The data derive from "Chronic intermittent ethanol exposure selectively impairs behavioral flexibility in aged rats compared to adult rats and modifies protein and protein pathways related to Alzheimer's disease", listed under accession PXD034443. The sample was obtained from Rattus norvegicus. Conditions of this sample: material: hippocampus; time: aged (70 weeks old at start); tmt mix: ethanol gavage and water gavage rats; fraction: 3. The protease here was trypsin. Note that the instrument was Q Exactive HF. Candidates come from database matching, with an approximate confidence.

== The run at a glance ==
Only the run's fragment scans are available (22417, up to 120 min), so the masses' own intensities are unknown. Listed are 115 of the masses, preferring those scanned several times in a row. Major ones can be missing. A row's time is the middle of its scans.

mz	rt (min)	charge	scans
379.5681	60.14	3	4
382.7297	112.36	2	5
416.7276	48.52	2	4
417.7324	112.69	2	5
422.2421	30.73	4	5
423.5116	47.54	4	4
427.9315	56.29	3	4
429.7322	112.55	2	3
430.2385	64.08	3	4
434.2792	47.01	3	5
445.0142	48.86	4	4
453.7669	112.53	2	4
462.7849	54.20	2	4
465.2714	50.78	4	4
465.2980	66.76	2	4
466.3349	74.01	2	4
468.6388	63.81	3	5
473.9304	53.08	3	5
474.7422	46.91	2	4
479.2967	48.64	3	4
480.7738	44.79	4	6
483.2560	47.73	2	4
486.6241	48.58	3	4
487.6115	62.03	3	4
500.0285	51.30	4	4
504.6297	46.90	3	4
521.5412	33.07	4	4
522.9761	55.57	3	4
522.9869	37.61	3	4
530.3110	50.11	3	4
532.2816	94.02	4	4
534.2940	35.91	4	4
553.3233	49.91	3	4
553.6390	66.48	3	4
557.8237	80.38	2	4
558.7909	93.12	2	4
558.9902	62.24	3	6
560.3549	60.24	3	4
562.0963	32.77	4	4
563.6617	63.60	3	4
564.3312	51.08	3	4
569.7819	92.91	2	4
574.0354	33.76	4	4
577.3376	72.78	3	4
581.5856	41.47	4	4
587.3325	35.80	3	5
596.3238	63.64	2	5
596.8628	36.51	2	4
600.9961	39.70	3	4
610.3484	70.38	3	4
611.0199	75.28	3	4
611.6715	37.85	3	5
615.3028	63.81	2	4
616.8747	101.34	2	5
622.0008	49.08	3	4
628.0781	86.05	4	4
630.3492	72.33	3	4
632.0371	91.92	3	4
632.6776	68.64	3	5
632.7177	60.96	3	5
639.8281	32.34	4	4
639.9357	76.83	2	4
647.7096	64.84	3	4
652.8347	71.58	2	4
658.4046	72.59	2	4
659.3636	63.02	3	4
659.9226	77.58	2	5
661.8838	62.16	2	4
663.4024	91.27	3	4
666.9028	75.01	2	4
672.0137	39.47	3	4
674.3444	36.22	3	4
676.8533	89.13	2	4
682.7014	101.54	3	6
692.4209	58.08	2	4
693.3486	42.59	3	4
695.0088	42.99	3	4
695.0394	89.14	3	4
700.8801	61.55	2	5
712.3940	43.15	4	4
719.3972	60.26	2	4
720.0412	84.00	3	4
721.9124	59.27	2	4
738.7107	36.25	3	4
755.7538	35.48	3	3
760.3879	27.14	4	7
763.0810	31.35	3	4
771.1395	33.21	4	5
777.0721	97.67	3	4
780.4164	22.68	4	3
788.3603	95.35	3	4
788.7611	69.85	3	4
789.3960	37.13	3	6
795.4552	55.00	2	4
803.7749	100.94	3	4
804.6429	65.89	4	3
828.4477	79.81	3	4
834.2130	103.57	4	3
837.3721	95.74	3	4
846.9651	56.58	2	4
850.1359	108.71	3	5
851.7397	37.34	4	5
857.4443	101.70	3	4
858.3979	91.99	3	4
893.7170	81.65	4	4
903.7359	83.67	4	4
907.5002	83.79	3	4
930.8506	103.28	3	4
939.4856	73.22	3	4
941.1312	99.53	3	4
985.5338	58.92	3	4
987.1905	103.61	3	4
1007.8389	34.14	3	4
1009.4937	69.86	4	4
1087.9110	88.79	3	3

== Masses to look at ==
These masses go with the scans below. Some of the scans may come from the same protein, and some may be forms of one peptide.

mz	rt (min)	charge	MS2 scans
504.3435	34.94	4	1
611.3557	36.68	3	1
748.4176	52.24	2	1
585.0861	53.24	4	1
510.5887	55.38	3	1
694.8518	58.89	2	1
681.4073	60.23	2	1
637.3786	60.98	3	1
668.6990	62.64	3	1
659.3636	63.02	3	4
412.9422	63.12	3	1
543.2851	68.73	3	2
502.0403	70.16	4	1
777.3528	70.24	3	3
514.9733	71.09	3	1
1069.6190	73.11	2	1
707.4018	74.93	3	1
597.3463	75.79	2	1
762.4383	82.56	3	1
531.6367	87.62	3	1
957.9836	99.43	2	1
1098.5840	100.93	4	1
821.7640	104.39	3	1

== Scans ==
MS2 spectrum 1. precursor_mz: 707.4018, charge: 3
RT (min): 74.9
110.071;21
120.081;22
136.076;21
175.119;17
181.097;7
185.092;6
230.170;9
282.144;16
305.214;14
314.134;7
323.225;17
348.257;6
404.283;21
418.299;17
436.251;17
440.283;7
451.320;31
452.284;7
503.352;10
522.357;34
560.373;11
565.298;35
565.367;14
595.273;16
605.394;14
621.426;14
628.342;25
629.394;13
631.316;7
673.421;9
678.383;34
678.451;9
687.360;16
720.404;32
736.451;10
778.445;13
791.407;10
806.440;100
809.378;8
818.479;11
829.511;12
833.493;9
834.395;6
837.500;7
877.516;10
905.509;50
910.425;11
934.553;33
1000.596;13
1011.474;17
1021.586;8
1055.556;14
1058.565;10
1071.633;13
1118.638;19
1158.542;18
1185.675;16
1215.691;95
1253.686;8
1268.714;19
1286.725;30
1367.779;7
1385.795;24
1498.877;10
Marked peaks: {"451.320": "y1 +K[+304.2071]", "522.357": "y2 +A", "621.426": "y3 +V", "736.451": "y4 +D", "837.500": "y5 +T", "934.553": "y6 +P", "1021.586": "y7 +S", "1118.638": "y8 +P", "1215.691": "y9 +P", "436.251": "b1 +[+304.2071]-M", "565.298": "b2 +E", "678.383": "b3 +I", "806.440": "b4 +Q", "905.509": "b5 +V", "778.445": "a4", "877.516": "a5", "185.092": "int PS", "282.144": "int PPS", "314.134": "int PTD", "595.273": "int PPSPTD", "305.214": "whole tag"}
Top hit: [+304.2071]-MEIQVPPSPTDVAK[+304.2071], probability 0.99
From: Rho GTPase-activating protein 21 (Arhgap21, A0A8I6GDA1)

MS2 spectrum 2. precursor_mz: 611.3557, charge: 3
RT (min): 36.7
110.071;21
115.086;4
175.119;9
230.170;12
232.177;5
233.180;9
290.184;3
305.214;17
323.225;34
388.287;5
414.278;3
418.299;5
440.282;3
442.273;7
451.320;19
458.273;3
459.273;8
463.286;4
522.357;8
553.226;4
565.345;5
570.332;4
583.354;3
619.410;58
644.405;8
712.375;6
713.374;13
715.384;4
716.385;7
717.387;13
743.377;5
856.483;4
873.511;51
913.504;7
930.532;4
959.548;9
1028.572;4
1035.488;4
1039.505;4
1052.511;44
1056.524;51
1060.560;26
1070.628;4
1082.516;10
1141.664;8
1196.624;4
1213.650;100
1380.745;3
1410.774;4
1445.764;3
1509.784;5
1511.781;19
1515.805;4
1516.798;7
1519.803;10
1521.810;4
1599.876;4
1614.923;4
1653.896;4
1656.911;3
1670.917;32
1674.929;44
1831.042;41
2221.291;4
Marked peaks: {"451.320": "y1 +K[+304.2071]", "522.357": "y2 +A", "619.410": "y3 +P", "959.548": "y7", "418.299": "b1 +[+304.2071]-L", "873.511": "b5", "930.532": "b6 +G", "1213.650": "b9 +PAD", "644.405": "b3-NH3", "856.483": "b5-NH3", "913.504": "b6-NH3", "1196.624": "b9-NH3", "553.226": "int PDGPAD", "305.214": "whole tag"}
Top hit: [+304.2071]-LSRPDGPADPAK[+304.2071], probability 0.99
From: Retinoic acid induced 1 (Rai1, A0A0G2K4G0)

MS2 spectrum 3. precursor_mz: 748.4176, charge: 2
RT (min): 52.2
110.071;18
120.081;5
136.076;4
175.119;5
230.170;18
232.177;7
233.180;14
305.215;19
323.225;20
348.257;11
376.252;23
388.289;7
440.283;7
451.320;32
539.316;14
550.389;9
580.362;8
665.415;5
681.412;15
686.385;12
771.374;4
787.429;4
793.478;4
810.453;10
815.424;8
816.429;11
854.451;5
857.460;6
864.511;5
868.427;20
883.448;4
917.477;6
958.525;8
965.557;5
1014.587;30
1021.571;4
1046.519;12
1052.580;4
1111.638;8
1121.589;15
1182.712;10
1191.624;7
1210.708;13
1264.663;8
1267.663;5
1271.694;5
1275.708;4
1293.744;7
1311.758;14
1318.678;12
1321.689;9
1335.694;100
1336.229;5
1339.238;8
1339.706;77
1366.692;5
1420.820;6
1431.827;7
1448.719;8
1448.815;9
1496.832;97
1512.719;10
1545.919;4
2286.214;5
Marked peaks: {"451.320": "y1 +K[+304.2071]", "580.362": "y2 +E", "681.412": "y3 +T", "810.453": "y4 +E", "376.252": "b1 +[+304.2071]-A", "539.316": "b2 +Y", "686.385": "b3 +F", "815.424": "b4 +E", "348.257": "a1", "787.429": "a4", "120.081": "Imm-F", "136.076": "Imm-Y", "305.215": "whole tag"}
Top hit: [+304.2071]-AYFETEK[+304.2071], probability 0.99
From: G1 to S phase transition 1 (Gspt1, M0RC00)

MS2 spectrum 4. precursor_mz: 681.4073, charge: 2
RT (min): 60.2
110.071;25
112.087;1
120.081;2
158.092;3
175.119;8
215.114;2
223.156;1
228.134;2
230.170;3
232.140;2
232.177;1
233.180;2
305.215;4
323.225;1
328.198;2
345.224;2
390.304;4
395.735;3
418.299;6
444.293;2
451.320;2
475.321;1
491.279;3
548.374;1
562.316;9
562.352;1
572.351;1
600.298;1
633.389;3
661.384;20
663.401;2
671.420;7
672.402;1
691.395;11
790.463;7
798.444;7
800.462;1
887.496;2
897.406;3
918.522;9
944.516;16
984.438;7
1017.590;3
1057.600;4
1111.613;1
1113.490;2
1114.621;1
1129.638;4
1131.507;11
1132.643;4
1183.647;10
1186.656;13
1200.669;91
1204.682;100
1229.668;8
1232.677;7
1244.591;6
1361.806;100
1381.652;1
Marked peaks: {"175.119": "y1 +R", "232.140": "y2 +G", "345.224": "y3 +L", "444.293": "y4 +V", "572.351": "y5 +Q", "671.420": "y6 +V", "800.462": "y7 +E", "887.496": "y8 +S", "944.516": "y9 +G", "418.299": "b1 +[+304.2071]-I", "475.321": "b2 +G", "562.352": "b3 +S", "691.395": "b4 +E", "790.463": "b5 +V", "918.522": "b6 +Q", "1017.590": "b7 +V", "158.092": "y1-NH3", "215.114": "y2-NH3", "328.198": "y3-NH3", "390.304": "a1", "663.401": "a4", "672.402": "p-H2O²⁺", "1361.806": "p", "112.087": "Imm-R-NH3", "305.215": "whole tag"}
Top hit: [+304.2071]-IGSEVQVLGR, probability 0.99
From: HECT domain E3 ubiquitin protein ligase 4 (Hectd4, A0A8I5ZZM0)
Probably co-isolated: [+304.2071]-ADAVHLFSGSQFESSR, charge 3, m/z 681.35; its peaks: b2 491.279, b3 562.316, b4 661.384, b5 798.444, y8 897.406, y9 984.438, y10 1131.507, y11 1244.591, y12 1381.652

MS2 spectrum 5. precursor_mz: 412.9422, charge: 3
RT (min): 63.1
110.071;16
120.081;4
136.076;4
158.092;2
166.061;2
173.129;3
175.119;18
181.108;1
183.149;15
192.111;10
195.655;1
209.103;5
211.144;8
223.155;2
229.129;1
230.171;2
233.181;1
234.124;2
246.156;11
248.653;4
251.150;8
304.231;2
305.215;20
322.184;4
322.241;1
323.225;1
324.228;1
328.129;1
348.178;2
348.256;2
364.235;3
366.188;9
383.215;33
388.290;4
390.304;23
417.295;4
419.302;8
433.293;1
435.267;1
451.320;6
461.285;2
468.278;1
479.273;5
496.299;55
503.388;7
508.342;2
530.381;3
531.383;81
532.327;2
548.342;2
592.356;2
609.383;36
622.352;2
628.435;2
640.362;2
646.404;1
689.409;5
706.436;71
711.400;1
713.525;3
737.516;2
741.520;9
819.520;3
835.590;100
Marked peaks: {"175.119": "y1 +R", "246.156": "y2 +A", "383.215": "y3 +H", "192.111": "y3²⁺", "496.299": "y4 +L", "248.653": "y4²⁺", "609.383": "y5 +L", "706.436": "y6 +P", "819.520": "y7 +I", "531.383": "b2 +[+304.2071]-LI", "628.435": "b3 +P", "741.520": "b4 +L", "158.092": "y1-NH3", "229.129": "y2-NH3", "366.188": "y3-NH3", "479.273": "y4-NH3", "592.356": "y5-NH3", "689.409": "y6-NH3", "390.304": "a1", "503.388": "a2", "713.525": "a4", "181.108": "int HA-CO", "183.149": "int IP-CO", "209.103": "int HA", "211.144": "int IP", "223.155": "int LH-CO", "251.150": "int LH", "324.228": "int IPL", "364.235": "int LLH", "461.285": "int PLLH", "532.327": "int PLLHA", "110.071": "Imm-H", "305.215": "whole tag"}
Top hit: [+304.2071]-LIPLLHAR, probability 0.99
From: Syntrophin, gamma 1 (Sntg1, F1M2M1)

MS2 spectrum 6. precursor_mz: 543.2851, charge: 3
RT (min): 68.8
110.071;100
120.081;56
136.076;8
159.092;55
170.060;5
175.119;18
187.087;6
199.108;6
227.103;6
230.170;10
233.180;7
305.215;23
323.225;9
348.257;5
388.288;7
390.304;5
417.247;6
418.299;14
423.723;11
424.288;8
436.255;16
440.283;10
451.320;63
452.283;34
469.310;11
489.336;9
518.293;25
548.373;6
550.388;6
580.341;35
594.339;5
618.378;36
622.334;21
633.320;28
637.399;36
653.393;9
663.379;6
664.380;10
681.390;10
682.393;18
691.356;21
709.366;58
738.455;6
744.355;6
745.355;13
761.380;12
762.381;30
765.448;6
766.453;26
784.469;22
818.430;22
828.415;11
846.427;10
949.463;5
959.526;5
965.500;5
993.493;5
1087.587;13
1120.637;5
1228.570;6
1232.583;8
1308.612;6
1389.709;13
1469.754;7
Marked peaks: {"175.119": "y1 +R", "417.247": "y3 +LE", "518.293": "y4 +T", "633.320": "y5 +D", "761.380": "y6 +Q", "452.283": "b1 +[+304.2071]-F", "580.341": "b2 +Q", "681.390": "b3 +T", "744.355": "y6-NH3", "663.379": "b3-H2O", "424.288": "a1", "653.393": "a3", "120.081": "Imm-F", "159.092": "Imm-W", "305.215": "whole tag"}
Top hit: [+304.2071]-FQTWQDTLER, probability 0.99
From: A-type voltage-gated potassium channel KCND2 (Kcnd2, Q63881)

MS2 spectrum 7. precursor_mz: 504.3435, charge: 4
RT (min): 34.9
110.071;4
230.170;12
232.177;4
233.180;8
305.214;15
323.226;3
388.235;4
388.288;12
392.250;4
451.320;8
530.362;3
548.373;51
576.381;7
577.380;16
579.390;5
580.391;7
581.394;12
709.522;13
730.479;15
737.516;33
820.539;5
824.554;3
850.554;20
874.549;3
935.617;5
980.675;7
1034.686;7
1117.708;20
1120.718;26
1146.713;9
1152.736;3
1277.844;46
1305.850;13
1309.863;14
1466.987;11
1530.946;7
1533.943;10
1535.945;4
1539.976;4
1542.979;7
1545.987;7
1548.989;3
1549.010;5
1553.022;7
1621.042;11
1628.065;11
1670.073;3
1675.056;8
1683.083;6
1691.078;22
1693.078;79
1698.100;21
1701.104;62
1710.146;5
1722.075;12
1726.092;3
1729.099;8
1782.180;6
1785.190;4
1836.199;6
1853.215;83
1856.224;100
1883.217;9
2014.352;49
Marked peaks: {"451.320": "y1 +K[+304.2071]", "548.373": "y2 +P", "980.675": "y3 +K[+304.2071]", "1277.844": "y6 +PTV", "737.516": "b1 +[+304.2071]-K[+304.2071]", "935.617": "b3 +PT", "1034.686": "b4 +V", "1466.987": "b5 +K[+304.2071]", "530.362": "y2-H2O", "709.522": "a1", "2014.352": "p", "305.214": "whole tag"}
Top hit: [+304.2071]-K[+304.2071]PTVK[+304.2071]PK[+304.2071], probability 0.99
From: HECT domain E3 ubiquitin protein ligase 4 (Hectd4, A0A8I5ZZM0)

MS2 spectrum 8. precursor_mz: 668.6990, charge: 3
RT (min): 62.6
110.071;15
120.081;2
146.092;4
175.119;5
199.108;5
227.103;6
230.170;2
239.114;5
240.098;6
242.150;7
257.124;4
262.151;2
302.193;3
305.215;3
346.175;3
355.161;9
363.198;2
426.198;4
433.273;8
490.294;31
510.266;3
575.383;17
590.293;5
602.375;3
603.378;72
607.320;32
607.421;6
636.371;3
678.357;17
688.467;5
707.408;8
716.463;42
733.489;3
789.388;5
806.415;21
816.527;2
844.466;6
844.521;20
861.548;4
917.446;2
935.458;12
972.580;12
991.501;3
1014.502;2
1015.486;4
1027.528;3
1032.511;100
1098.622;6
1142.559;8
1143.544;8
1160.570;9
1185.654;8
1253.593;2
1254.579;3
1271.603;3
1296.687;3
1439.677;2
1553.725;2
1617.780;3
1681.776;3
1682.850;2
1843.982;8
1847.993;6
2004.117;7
Marked peaks: {"175.119": "y1 +R", "262.151": "y2 +S", "363.198": "y3 +T", "510.266": "y4 +F", "607.320": "y5 +P", "678.357": "y6 +A", "806.415": "y7 +Q", "935.458": "y8 +E", "1032.511": "y9 +P", "1160.570": "y10 +Q", "433.273": "b1 +[+304.2071]-Q", "490.294": "b2 +G", "603.378": "b3 +L", "716.463": "b4 +L", "844.521": "b5 +Q", "972.580": "b6 +Q", "346.175": "y3-NH3", "590.293": "y5-NH3", "789.388": "y7-NH3", "917.446": "y8-H2O", "1014.502": "y9-H2O", "1015.486": "y9-NH3", "1142.559": "y10-H2O", "1143.544": "y10-NH3", "1271.603": "y11-NH3", "575.383": "a3", "688.467": "a4", "816.527": "a5", "199.108": "int PE-CO", "227.103": "int PE", "242.150": "int LQ", "257.124": "int QQ", "355.161": "int QPE", "426.198": "int PEQA", "120.081": "Imm-F", "305.215": "whole tag"}
Top hit: [+304.2071]-QGLLQQPEQAPFTSR, probability 0.99
From: HECT domain E3 ubiquitin protein ligase 4 (Hectd4, A0A8I5ZZM0)

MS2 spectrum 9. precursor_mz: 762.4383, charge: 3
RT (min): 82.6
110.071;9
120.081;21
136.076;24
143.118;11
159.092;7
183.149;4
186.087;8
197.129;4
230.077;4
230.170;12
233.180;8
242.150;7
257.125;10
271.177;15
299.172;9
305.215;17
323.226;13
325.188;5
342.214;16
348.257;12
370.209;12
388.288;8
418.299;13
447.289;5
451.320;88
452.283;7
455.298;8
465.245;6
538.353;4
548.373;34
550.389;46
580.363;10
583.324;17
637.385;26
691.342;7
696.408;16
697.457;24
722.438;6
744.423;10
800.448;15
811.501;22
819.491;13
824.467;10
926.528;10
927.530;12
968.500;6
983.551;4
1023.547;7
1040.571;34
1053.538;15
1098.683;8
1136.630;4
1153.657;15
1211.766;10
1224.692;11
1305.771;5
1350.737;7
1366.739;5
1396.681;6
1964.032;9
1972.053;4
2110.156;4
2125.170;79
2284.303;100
Marked peaks: {"451.320": "y1 +K[+304.2071]", "580.363": "y2 +E", "1305.771": "y8", "824.467": "y11²⁺ +LND", "418.299": "b1 +[+304.2071]-I", "1136.630": "b7", "1350.737": "b9 +VD", "136.076": "Imm-Y", "305.215": "whole tag"}
Top hit: [+304.2071]-IGYLNDRVDELLEK[+304.2071], probability 0.99
From: 5'-nucleotidase (Nt5c3a, A6K120)

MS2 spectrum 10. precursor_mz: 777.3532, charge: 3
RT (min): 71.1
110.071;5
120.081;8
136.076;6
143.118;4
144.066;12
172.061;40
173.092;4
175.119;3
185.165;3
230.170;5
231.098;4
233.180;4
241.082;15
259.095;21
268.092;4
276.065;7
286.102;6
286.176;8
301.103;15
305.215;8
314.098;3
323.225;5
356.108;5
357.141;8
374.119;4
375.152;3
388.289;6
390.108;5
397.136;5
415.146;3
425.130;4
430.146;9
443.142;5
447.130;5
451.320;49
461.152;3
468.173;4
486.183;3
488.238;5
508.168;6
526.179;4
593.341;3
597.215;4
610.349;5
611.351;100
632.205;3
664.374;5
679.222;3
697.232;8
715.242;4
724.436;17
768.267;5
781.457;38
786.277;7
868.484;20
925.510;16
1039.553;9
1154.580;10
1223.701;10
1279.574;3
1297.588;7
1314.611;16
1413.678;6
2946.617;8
Marked peaks: {"451.320": "y1 +K[+304.2071]", "611.351": "y2 +C[+57.0215]", "724.436": "y3 +L", "781.457": "y4 +G", "868.484": "y5 +S", "925.510": "y6 +G", "1039.553": "y7 +N", "1154.580": "y8 +D", "1314.611": "y9 +C[+57.0215]", "1413.678": "y10 +V", "172.061": "b1 +[+42.0106]-E", "301.103": "b2 +E", "430.146": "b3 +E", "632.205": "b5 +DS", "593.341": "y2-H2O", "1297.588": "y9-NH3", "715.242": "b6-H2O", "786.277": "b7-H2O", "144.066": "a1", "173.092": "int TA", "231.098": "int EE-CO", "241.082": "int EE-H2O", "259.095": "int EE", "276.065": "int C[+57.0215]D", "286.176": "int TAL", "356.108": "int EED-H2O", "374.119": "int EED", "375.152": "int DSTA", "390.108": "int C[+57.0215]DN", "447.130": "int C[+57.0215]DNG", "461.152": "int EEDS", "305.215": "whole tag"}
Top hit: [+42.0106]-EEEDSTALVC[+57.0215]DNGSGLC[+57.0215]K[+304.2071], probability 0.99
From: Actin, aortic smooth muscle (Acta2, P62738)

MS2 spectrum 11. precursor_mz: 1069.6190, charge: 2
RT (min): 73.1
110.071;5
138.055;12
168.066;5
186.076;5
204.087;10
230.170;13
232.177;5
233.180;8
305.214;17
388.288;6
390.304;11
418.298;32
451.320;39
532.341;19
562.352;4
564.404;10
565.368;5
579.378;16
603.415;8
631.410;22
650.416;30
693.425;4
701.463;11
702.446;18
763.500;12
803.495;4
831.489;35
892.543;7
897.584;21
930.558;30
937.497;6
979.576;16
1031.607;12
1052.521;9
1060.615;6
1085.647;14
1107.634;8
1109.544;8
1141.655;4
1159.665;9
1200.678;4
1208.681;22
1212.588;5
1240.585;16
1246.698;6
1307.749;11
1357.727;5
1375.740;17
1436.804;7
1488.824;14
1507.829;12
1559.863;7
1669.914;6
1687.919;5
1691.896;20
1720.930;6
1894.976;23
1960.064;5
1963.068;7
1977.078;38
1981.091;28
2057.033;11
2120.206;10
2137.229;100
Marked peaks: {"451.320": "y1 +K[+304.2071]", "579.378": "y2 +Q", "650.416": "y3 +A", "763.500": "y4 +I", "892.543": "y5 +E", "979.576": "y6 +S", "1107.634": "y7 +Q", "1208.681": "y8 +T", "1307.749": "y9 +V", "1436.804": "y10 +E", "1507.829": "y11 +A", "1720.930": "y13 +NV", "418.298": "b1 +[+304.2071]-L", "532.341": "b2 +N", "631.410": "b3 +V", "702.446": "b4 +A", "831.489": "b5 +E", "930.558": "b6 +V", "1031.607": "b7 +T", "1159.665": "b8 +Q", "1246.698": "b9 +S", "1375.740": "b10 +E", "1488.824": "b11 +I", "1559.863": "b12 +A", "1687.919": "b13 +Q", "562.352": "y2-NH3", "1141.655": "b8-H2O", "1357.727": "b10-H2O", "1669.914": "b13-H2O", "390.304": "a1", "603.415": "a3", "803.495": "a5", "1060.615": "p-H2O²⁺", "305.214": "whole tag"}
Top hit: [+304.2071]-LNVAEVTQSEIAQK[+304.2071], probability 0.99
From: Alpha-parvin (Parva, Q9HB97)

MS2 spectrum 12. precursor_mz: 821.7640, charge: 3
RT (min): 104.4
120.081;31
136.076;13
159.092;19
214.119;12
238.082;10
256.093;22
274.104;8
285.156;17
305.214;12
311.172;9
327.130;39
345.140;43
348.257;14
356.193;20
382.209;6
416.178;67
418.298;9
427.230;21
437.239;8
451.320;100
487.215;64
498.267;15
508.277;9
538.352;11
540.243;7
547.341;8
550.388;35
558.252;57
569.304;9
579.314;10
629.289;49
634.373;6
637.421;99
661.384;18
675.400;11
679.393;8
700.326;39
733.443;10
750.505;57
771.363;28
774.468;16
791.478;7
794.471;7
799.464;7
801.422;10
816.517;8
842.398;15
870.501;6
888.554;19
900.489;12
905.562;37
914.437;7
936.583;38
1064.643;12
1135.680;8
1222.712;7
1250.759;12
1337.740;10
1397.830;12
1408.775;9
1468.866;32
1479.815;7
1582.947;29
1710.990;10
Marked peaks: {"451.320": "y1 +K[+304.2071]", "550.388": "y2 +V", "637.421": "y3 +S", "750.505": "y4 +L", "936.583": "y5 +W", "1064.643": "y6 +Q", "1135.680": "y7 +A", "1222.712": "y8 +S", "1337.740": "y9 +D", "1408.775": "y10 +A", "1479.815": "y11 +A", "274.104": "b3 +[+42.0106]-GSS", "345.140": "b4 +A", "416.178": "b5 +A", "487.215": "b6 +A", "558.252": "b7 +A", "629.289": "b8 +A", "700.326": "b9 +A", "771.363": "b10 +A", "842.398": "b11 +A", "256.093": "b3-H2O", "327.130": "b4-H2O", "540.243": "b7-H2O", "214.119": "int AAA", "285.156": "int AAAA", "159.092": "Imm-W", "305.214": "whole tag"}
Top hit: [+42.0106]-GSSAAAAAAAAAAAADSAQWLSVK[+304.2071], probability 0.99
From: HECT domain E3 ubiquitin protein ligase 4 (Hectd4, A0A8I5ZZM0)

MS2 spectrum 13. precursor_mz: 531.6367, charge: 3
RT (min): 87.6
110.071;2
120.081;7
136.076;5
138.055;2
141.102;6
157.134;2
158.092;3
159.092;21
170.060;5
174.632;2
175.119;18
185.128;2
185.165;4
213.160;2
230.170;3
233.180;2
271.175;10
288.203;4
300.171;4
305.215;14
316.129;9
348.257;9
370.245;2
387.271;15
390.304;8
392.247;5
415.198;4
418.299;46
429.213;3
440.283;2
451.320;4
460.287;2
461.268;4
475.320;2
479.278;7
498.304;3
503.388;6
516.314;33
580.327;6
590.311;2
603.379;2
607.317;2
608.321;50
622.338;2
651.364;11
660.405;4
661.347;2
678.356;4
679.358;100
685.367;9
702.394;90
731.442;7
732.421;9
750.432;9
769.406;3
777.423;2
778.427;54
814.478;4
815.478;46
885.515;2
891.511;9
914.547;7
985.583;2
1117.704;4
Marked peaks: {"175.119": "y1 +R", "288.203": "y2 +L", "387.271": "y3 +V", "516.314": "y4 +E", "702.394": "y5 +W", "815.478": "y6 +I", "914.547": "y7 +V", "985.583": "y8 +A", "392.247": "b1 +[+304.2071]-S", "479.278": "b2 +S", "608.321": "b3 +E", "679.358": "b4 +A", "778.427": "b5 +V", "891.511": "b6 +I", "158.092": "y1-NH3", "271.175": "y2-NH3", "370.245": "y3-NH3", "498.304": "y4-H2O", "685.367": "y5-NH3", "461.268": "b2-H2O", "590.311": "b3-H2O", "661.347": "b4-H2O", "580.327": "a3", "651.364": "a4", "750.432": "a5", "185.165": "int VI-CO", "213.160": "int VI", "300.171": "int IW", "316.129": "int WE", "415.198": "int WEV", "429.213": "int IWE", "159.092": "Imm-W", "305.215": "whole tag"}
Top hit: [+304.2071]-SSEAVIWEVLR, probability 0.99
From: Melanoma-associated antigen D1 (Maged2, A0A0G2K8U1)

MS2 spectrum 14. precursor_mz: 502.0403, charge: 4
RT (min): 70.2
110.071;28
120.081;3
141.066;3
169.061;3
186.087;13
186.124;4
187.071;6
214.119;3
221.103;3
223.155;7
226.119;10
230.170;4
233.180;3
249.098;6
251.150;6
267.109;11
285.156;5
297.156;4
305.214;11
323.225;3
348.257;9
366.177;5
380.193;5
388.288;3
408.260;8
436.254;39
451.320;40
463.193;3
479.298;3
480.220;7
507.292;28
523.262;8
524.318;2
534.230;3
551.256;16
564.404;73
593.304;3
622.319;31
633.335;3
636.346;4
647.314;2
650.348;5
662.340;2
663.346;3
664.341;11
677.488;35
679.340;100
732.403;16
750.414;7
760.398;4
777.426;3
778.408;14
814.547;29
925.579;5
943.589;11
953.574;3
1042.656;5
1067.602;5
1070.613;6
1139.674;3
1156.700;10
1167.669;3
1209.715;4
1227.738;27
Marked peaks: {"451.320": "y1 +K[+304.2071]", "564.404": "y2 +L", "677.488": "y3 +I", "814.547": "y4 +H", "943.589": "y5 +E", "1042.656": "y6 +V", "1156.700": "y7 +N", "1227.738": "y8 +A", "436.254": "b1 +[+304.2071]-M", "507.292": "b2 +A", "622.319": "b3 +D", "679.340": "b4 +G", "778.408": "b5 +V", "925.579": "y5-H2O", "1139.674": "y7-NH3", "760.398": "b5-H2O", "408.260": "a1", "479.298": "a2", "750.414": "a5", "186.087": "int AN", "186.124": "int NV-CO", "187.071": "int AD", "214.119": "int NV", "223.155": "int HI-CO", "249.098": "int EH-H2O", "251.150": "int HI", "267.109": "int EH", "285.156": "int VAN", "366.177": "int VEH", "380.193": "int EHI", "480.220": "int NVEH", "110.071": "Imm-H", "305.214": "whole tag"}
Top hit: [+304.2071]-MADGVANVEHILK[+304.2071], probability 0.99
From: 5'-nucleotidase (Nt5c3a, A6K120)

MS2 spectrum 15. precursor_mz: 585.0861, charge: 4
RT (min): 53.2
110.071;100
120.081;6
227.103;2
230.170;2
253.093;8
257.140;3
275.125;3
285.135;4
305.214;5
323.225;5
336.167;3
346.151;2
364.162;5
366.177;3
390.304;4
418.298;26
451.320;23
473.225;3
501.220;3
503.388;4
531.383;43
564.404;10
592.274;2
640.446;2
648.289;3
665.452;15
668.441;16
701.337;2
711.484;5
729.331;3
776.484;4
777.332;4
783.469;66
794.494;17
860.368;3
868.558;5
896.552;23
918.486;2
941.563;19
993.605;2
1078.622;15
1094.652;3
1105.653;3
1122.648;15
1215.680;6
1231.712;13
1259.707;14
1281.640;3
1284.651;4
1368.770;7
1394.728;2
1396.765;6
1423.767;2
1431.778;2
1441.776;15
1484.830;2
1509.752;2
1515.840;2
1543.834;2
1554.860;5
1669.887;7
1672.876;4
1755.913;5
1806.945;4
Marked peaks: {"451.320": "y1 +K[+304.2071]", "564.404": "y2 +L", "665.452": "y3 +T", "794.494": "y4 +E", "941.563": "y5 +F", "1078.622": "y6 +H", "1215.680": "y7 +H", "1441.776": "y9 +PE", "1554.860": "y10 +L", "1669.887": "y11 +D", "1806.945": "y12 +H", "418.298": "b1 +[+304.2071]-L", "531.383": "b2 +I", "668.441": "b3 +H", "783.469": "b4 +D", "896.552": "b5 +L", "993.605": "b6 +P", "1122.648": "b7 +E", "1259.707": "b8 +H", "1396.765": "b9 +H", "1543.834": "b10 +F", "1672.876": "b11 +E", "776.484": "y4-H2O", "1423.767": "y9-H2O", "1755.913": "b12-H2O", "390.304": "a1", "503.388": "a2", "640.446": "a3", "868.558": "a5", "1094.652": "a7", "1231.712": "a8", "1368.770": "a9", "1515.840": "a10", "227.103": "int PE", "253.093": "int HD", "257.140": "int HF-CO", "275.125": "int HH", "285.135": "int HF", "346.151": "int PEH-H2O", "364.162": "int PEH", "366.177": "int IHD", "501.220": "int PEHH", "648.289": "int PEHHF", "777.332": "int PEHHFE", "110.071": "Imm-H", "120.081": "Imm-F", "305.214": "whole tag"}
Top hit: [+304.2071]-LIHDLPEHHFETLK[+304.2071], probability 0.99
From: Rho GTPase-activating protein 21 (Arhgap21, A0A8I6GDA1)

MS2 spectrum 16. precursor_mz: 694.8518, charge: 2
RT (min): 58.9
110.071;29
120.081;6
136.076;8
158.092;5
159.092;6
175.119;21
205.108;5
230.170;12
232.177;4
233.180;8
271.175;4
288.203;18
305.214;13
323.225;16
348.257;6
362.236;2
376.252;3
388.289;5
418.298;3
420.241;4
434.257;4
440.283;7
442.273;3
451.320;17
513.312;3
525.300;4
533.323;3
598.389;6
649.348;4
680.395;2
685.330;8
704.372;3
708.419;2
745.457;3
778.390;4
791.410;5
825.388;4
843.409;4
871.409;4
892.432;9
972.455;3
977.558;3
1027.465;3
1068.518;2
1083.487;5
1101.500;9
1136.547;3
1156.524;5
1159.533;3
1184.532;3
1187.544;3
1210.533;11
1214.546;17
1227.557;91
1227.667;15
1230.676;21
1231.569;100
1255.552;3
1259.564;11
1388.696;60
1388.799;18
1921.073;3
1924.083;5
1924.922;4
Marked peaks: {"175.119": "y1 +R", "288.203": "y2 +L", "704.372": "y5 +WTE", "1027.465": "y7 +YC[+57.0215]", "362.236": "b1 +[+304.2071]-G", "525.300": "b2 +Y", "685.330": "b3 +C[+57.0215]", "871.409": "b4 +W", "972.455": "b5 +T", "1101.500": "b6 +E", "158.092": "y1-NH3", "271.175": "y2-NH3", "1083.487": "b6-H2O", "843.409": "a4", "1388.696": "p", "136.076": "Imm-Y", "159.092": "Imm-W", "305.214": "whole tag"}
Top hit: [+304.2071]-GYC[+57.0215]WTELR, probability 0.99
From: Pannexin-2 (Panx2, P60571)

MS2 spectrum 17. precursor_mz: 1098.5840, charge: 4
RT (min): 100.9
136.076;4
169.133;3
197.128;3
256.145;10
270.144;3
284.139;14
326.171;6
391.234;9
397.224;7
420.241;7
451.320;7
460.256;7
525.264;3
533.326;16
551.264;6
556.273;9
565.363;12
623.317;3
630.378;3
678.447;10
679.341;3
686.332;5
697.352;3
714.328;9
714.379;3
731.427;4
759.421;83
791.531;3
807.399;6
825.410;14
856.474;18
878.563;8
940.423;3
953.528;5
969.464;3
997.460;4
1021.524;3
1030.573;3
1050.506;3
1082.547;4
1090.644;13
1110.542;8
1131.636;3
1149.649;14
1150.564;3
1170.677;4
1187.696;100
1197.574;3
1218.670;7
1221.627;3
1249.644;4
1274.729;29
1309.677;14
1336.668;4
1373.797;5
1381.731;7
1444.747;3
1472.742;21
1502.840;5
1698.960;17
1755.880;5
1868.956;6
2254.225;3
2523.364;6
Marked peaks: {"451.320": "y1 +K[+304.2071]", "565.363": "y2 +N", "678.447": "y3 +L", "791.531": "y4 +L", "878.563": "y5 +S", "1090.644": "y7 +PD", "1187.696": "y8 +P", "1274.729": "y9 +S", "1373.797": "y10 +V", "1502.840": "y11 +E", "1698.960": "y13 +PV", "2254.225": "y19", "2523.364": "y22 +PAT", "420.241": "b1 +[+304.2071]-D", "533.326": "b2 +I", "630.378": "b3 +P", "759.421": "b4 +E", "856.474": "b5 +P", "953.528": "b6 +P", "1149.649": "b8 +PV", "1309.677": "b9 +C[+57.0215]", "1472.742": "b10 +Y", "1755.880": "b12 +PW", "1868.956": "b13 +L", "1170.677": "y8-NH3", "1131.636": "b8-H2O", "731.427": "a4", "1444.747": "a10", "169.133": "int PV-CO", "197.128": "int PV", "256.145": "int PW-CO", "270.144": "int PAT", "284.139": "int PW", "326.171": "int PVE", "391.234": "int PPPV", "397.224": "int PWL", "525.264": "int PATPSA", "551.264": "int PPPVC[+57.0215]", "556.273": "int PSATAQ", "714.328": "int PPPVC[+57.0215]Y", "136.076": "Imm-Y"}
Top hit: [+304.2071]-DIPEPPPVC[+57.0215]YPWLPATPSATAQPVEVSPPDSLLNK[+304.2071], probability 0.99
From: Rho GTPase-activating protein 21 (Arhgap21, A0A8I6GDA1)

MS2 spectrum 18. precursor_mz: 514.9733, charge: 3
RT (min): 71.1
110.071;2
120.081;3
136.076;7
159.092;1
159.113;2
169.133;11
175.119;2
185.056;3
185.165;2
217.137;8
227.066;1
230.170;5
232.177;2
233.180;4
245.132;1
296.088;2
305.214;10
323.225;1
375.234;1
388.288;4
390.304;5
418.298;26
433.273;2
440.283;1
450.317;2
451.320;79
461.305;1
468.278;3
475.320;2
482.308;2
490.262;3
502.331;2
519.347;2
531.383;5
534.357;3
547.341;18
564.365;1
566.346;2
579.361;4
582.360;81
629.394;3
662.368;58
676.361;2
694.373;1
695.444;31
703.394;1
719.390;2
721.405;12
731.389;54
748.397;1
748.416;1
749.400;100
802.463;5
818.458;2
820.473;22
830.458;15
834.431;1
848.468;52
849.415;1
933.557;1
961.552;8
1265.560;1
Marked peaks: {"451.320": "y1 +K[+304.2071]", "582.360": "y2 +M", "695.444": "y3 +L", "418.298": "b1 +[+304.2071]-L", "547.341": "b2 +E", "662.368": "b3 +D", "749.400": "b4 +S", "848.468": "b5 +V", "961.552": "b6 +L", "731.389": "b4-H2O", "830.458": "b5-H2O", "390.304": "a1", "519.347": "a2", "721.405": "a4", "820.473": "a5", "933.557": "a6", "217.137": "int LM-CO", "245.132": "int LM", "305.214": "whole tag"}
Top hit: [+304.2071]-LEDSVLMK[+304.2071], probability 0.99
From: Rho GTPase-activating protein 21 (Arhgap21, A0A8I6GDA1)

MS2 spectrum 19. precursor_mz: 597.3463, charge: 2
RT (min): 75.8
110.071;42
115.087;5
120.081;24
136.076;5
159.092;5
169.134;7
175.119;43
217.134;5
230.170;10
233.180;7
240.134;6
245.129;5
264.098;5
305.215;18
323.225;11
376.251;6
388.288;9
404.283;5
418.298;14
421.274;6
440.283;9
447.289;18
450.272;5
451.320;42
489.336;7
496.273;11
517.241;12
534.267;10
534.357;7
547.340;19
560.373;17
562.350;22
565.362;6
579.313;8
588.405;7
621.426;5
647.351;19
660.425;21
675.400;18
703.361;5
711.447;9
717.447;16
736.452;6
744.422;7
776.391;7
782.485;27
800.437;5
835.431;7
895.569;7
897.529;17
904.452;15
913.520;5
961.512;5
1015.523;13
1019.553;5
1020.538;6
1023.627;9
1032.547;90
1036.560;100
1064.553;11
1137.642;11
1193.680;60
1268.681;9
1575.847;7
Marked peaks: {"175.119": "y1 +R", "534.267": "y4 +PFD", "647.351": "y5 +L", "776.391": "y6 +E", "418.298": "b1 +[+304.2071]-L", "547.340": "b2 +E", "660.425": "b3 +L", "517.241": "y4-NH3", "1193.680": "p", "120.081": "Imm-F", "305.215": "whole tag"}
Top hit: [+304.2071]-LELPFDR, probability 0.25
From: Pannexin-2 (Panx2, P60571), if the peptide is right

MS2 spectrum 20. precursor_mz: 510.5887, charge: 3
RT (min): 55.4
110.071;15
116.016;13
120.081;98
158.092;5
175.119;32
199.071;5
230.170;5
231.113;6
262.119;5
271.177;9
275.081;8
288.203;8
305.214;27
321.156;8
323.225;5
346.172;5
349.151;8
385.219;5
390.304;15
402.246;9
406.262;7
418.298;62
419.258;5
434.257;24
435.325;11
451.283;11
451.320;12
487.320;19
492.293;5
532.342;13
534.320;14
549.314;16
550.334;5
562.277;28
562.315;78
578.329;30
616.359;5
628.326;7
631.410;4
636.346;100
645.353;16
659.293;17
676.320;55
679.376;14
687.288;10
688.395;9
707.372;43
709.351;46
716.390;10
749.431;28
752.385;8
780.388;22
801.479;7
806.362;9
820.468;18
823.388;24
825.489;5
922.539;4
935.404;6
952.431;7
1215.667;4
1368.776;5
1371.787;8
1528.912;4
Marked peaks: {"175.119": "y1 +R", "288.203": "y2 +I", "402.246": "y3 +N", "562.277": "y4 +C[+57.0215]", "676.320": "y5 +N", "823.388": "y6 +F", "952.431": "y7 +E", "418.298": "b1 +[+304.2071]-L", "578.329": "b2 +C[+57.0215]", "707.372": "b3 +E", "158.092": "y1-NH3", "271.177": "y2-NH3", "385.219": "y3-NH3", "659.293": "y5-NH3", "806.362": "y6-NH3", "935.404": "y7-NH3", "390.304": "a1", "550.334": "a2", "679.376": "a3", "262.119": "int FN", "275.081": "int NC[+57.0215]", "120.081": "Imm-F", "305.214": "whole tag"}
Top hit: [+304.2071]-LC[+57.0215]EFNC[+57.0215]NIR, probability 0.99
From: Vacuolar protein sorting-associated protein 16 homolog (Vps16, A6HQ90)

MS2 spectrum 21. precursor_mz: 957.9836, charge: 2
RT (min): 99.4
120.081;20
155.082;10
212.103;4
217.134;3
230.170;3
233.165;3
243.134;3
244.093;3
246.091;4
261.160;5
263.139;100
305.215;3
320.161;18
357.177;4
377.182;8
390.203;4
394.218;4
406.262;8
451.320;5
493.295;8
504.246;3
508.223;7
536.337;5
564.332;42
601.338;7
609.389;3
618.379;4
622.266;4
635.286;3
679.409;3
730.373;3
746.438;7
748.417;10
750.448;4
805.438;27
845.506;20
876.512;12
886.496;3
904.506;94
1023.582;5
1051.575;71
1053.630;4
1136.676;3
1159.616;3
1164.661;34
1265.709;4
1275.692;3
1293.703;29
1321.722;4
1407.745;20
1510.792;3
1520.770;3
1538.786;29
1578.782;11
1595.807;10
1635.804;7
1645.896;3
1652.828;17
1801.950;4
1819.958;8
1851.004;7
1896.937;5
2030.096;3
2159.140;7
Marked peaks: no ion series assigned
Top hit: unidentified

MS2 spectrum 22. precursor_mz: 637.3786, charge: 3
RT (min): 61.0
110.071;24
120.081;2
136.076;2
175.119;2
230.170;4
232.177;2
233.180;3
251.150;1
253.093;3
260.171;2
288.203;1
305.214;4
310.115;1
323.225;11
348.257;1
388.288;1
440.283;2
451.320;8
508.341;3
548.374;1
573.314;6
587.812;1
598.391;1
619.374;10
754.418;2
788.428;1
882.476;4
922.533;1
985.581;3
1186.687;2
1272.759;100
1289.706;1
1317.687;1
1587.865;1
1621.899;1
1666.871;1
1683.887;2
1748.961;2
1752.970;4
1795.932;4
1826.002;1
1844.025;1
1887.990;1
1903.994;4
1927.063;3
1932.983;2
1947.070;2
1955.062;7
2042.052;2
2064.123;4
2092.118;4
Marked peaks: no ion series assigned
Top hit: no reliable match

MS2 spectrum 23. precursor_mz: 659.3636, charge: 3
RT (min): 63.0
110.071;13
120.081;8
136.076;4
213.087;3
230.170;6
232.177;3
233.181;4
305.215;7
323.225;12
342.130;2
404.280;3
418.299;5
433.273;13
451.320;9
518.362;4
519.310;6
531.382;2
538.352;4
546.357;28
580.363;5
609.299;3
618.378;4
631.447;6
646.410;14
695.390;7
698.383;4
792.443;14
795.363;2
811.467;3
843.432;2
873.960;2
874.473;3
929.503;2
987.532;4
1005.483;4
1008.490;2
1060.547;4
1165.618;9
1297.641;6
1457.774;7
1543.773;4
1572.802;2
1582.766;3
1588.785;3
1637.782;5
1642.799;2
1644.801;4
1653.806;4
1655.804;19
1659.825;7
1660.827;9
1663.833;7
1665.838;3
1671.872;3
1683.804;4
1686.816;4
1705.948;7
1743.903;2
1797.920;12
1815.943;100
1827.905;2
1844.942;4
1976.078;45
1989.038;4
Marked peaks: {"451.320": "y1 +K[+304.2071]", "538.352": "y2 +S", "698.383": "y3 +C[+57.0215]", "811.467": "y4 +L", "1457.774": "y9", "1572.802": "y10 +D", "404.280": "b1 +[+304.2071]-V", "519.310": "b2 +D", "618.378": "b3 +V", "1165.618": "b7", "1976.078": "p", "120.081": "Imm-F", "305.215": "whole tag"}
Top hit: [+304.2071]-VDVFREDLC[+57.0215]SK[+304.2071], probability 0.90
From: Proteasome activator complex subunit 1 (Psme1, Q63797)

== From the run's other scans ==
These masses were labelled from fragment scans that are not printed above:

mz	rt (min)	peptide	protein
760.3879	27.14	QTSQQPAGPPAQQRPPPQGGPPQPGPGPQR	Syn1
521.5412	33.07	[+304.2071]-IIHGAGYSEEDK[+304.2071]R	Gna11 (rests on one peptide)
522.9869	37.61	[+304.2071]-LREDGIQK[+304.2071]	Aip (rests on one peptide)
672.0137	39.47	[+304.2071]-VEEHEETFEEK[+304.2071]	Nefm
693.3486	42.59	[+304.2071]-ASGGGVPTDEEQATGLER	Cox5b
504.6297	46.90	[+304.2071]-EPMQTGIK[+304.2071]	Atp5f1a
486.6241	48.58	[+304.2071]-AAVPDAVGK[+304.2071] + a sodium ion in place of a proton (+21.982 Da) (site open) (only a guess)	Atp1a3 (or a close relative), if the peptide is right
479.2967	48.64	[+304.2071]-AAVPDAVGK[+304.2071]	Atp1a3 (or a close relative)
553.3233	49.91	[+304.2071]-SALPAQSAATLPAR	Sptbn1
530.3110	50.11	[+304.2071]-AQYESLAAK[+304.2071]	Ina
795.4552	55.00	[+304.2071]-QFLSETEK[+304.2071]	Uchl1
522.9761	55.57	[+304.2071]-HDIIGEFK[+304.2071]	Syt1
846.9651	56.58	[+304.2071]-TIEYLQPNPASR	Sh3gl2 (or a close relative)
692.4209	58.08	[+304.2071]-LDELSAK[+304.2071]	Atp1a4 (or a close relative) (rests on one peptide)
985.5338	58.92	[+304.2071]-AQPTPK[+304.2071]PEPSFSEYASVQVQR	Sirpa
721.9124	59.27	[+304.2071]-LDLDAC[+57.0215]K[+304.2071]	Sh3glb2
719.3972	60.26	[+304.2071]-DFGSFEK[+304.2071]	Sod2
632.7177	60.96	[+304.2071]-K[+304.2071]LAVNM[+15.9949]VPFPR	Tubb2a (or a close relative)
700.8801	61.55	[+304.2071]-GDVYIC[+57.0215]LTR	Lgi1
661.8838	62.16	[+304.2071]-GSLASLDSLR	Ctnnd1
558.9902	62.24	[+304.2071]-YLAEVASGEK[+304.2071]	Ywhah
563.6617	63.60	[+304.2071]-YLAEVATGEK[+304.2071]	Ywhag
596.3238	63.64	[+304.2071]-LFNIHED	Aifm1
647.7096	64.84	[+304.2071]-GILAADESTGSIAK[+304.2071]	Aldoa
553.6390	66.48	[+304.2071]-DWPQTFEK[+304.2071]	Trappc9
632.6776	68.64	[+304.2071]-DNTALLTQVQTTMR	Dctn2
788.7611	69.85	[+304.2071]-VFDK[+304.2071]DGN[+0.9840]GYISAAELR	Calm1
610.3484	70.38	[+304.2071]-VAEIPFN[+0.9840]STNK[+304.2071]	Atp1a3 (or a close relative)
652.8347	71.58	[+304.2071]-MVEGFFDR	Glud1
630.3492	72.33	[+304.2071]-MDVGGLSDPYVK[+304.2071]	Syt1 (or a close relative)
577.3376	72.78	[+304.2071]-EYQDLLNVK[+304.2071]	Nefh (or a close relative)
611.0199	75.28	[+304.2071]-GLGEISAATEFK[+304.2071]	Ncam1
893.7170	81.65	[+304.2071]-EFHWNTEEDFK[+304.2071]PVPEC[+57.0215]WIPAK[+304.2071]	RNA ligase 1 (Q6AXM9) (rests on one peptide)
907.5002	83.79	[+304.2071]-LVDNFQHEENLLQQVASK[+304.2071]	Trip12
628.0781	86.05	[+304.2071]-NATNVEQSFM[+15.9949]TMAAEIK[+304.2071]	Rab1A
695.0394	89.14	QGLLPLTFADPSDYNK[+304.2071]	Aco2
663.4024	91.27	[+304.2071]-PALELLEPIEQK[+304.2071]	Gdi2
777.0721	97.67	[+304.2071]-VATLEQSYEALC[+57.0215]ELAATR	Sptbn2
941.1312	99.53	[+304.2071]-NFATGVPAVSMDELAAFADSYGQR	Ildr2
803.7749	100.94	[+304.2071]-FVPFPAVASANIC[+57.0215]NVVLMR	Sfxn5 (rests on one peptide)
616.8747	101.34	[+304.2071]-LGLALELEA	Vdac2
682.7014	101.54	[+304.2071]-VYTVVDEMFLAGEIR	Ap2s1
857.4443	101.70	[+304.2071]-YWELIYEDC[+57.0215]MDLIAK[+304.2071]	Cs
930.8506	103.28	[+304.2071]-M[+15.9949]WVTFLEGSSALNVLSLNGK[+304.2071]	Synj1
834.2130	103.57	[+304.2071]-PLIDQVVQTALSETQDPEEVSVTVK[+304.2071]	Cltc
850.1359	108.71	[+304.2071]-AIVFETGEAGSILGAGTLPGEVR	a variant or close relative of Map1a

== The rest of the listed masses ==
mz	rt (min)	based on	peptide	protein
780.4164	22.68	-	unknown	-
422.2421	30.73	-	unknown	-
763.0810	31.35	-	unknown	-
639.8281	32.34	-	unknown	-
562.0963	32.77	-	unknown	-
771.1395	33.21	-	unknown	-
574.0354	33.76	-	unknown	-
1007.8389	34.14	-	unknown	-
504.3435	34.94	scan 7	[+304.2071]-K[+304.2071]PTVK[+304.2071]PK[+304.2071]	Hectd4
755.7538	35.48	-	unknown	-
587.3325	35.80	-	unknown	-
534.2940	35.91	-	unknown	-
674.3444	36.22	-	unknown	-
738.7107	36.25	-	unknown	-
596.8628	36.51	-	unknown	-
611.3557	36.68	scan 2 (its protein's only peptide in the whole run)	[+304.2071]-LSRPDGPADPAK[+304.2071]	Rai1 (rests on one peptide)
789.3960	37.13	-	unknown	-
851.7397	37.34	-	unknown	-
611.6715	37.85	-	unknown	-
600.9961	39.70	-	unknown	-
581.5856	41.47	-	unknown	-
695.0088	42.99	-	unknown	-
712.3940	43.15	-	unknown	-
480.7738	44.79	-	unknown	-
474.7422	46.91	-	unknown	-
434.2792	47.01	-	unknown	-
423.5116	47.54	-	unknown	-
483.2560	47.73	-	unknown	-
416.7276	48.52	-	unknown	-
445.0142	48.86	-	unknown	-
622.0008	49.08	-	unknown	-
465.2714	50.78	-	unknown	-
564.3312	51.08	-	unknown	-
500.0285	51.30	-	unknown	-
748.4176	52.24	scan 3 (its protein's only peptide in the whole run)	[+304.2071]-AYFETEK[+304.2071]	Gspt1 (rests on one peptide)
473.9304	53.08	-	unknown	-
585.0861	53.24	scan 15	[+304.2071]-LIHDLPEHHFETLK[+304.2071]	Arhgap21
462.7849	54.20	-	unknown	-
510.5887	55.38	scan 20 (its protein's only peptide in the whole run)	[+304.2071]-LC[+57.0215]EFNC[+57.0215]NIR	Vps16 (rests on one peptide)
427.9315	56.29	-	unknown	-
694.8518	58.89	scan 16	[+304.2071]-GYC[+57.0215]WTELR	Panx2
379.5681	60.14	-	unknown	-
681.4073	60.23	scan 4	[+304.2071]-IGSEVQVLGR	Hectd4
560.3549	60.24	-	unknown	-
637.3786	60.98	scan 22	unknown	-
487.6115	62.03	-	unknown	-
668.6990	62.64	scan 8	[+304.2071]-QGLLQQPEQAPFTSR	Hectd4
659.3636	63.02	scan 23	[+304.2071]-VDVFREDLC[+57.0215]SK[+304.2071]	Psme1
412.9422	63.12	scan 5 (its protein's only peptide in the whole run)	[+304.2071]-LIPLLHAR	Sntg1 (rests on one peptide)
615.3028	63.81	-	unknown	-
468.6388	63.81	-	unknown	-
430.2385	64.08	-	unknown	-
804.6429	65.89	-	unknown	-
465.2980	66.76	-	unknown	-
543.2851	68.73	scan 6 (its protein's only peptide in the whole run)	[+304.2071]-FQTWQDTLER	Kcnd2 (rests on one peptide)
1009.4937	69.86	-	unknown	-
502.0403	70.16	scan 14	[+304.2071]-MADGVANVEHILK[+304.2071]	Nt5c3a
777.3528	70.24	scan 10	[+42.0106]-EEEDSTALVC[+57.0215]DNGSGLC[+57.0215]K[+304.2071]	Acta2
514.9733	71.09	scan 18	[+304.2071]-LEDSVLMK[+304.2071]	Arhgap21
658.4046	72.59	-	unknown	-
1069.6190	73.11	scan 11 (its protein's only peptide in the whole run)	[+304.2071]-LNVAEVTQSEIAQK[+304.2071]	Parva (rests on one peptide)
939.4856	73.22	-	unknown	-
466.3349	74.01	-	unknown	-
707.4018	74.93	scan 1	[+304.2071]-MEIQVPPSPTDVAK[+304.2071]	Arhgap21
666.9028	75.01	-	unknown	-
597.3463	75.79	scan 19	[+304.2071]-LELPFDR (only a guess)	Panx2, if the peptide is right
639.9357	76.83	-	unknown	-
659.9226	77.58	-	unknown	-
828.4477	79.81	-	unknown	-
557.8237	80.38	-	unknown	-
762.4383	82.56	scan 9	[+304.2071]-IGYLNDRVDELLEK[+304.2071]	Nt5c3a
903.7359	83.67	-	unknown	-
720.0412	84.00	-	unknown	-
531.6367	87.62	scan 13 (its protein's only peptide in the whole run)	[+304.2071]-SSEAVIWEVLR	Maged2 (rests on one peptide)
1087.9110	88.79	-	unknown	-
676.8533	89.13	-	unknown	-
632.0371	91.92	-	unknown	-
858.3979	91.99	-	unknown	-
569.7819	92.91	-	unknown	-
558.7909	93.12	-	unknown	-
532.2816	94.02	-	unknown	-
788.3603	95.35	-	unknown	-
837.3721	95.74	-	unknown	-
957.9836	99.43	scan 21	unknown	-
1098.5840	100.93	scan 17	[+304.2071]-DIPEPPPVC[+57.0215]YPWLPATPSATAQPVEVSPPDSLLNK[+304.2071]	Arhgap21
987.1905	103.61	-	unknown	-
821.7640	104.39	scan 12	[+42.0106]-GSSAAAAAAAAAAAADSAQWLSVK[+304.2071]	Hectd4
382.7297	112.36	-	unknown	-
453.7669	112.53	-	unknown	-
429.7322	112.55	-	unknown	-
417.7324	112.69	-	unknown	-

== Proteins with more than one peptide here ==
- Scans 1, 15, 17 and 18: 4 peptides of Rho GTPase-activating protein 21 (Arhgap21, A0A8I6GDA1). These scans cover residues 199-233, 250-263, 466-473 and 1294-1307 of its 1981 residues.
- Scans 4, 7, 8 and 12: 4 peptides of HECT domain E3 ubiquitin protein ligase 4 (Hectd4, A0A8I5ZZM0). These scans cover residues 85-108, 214-228, 2257-2266 and 3885-3891 of its 4506 residues.
- Scans 9 and 14: 2 peptides of 5'-nucleotidase (Nt5c3a, A6K120). These scans cover residues 279-305 of its 331 residues.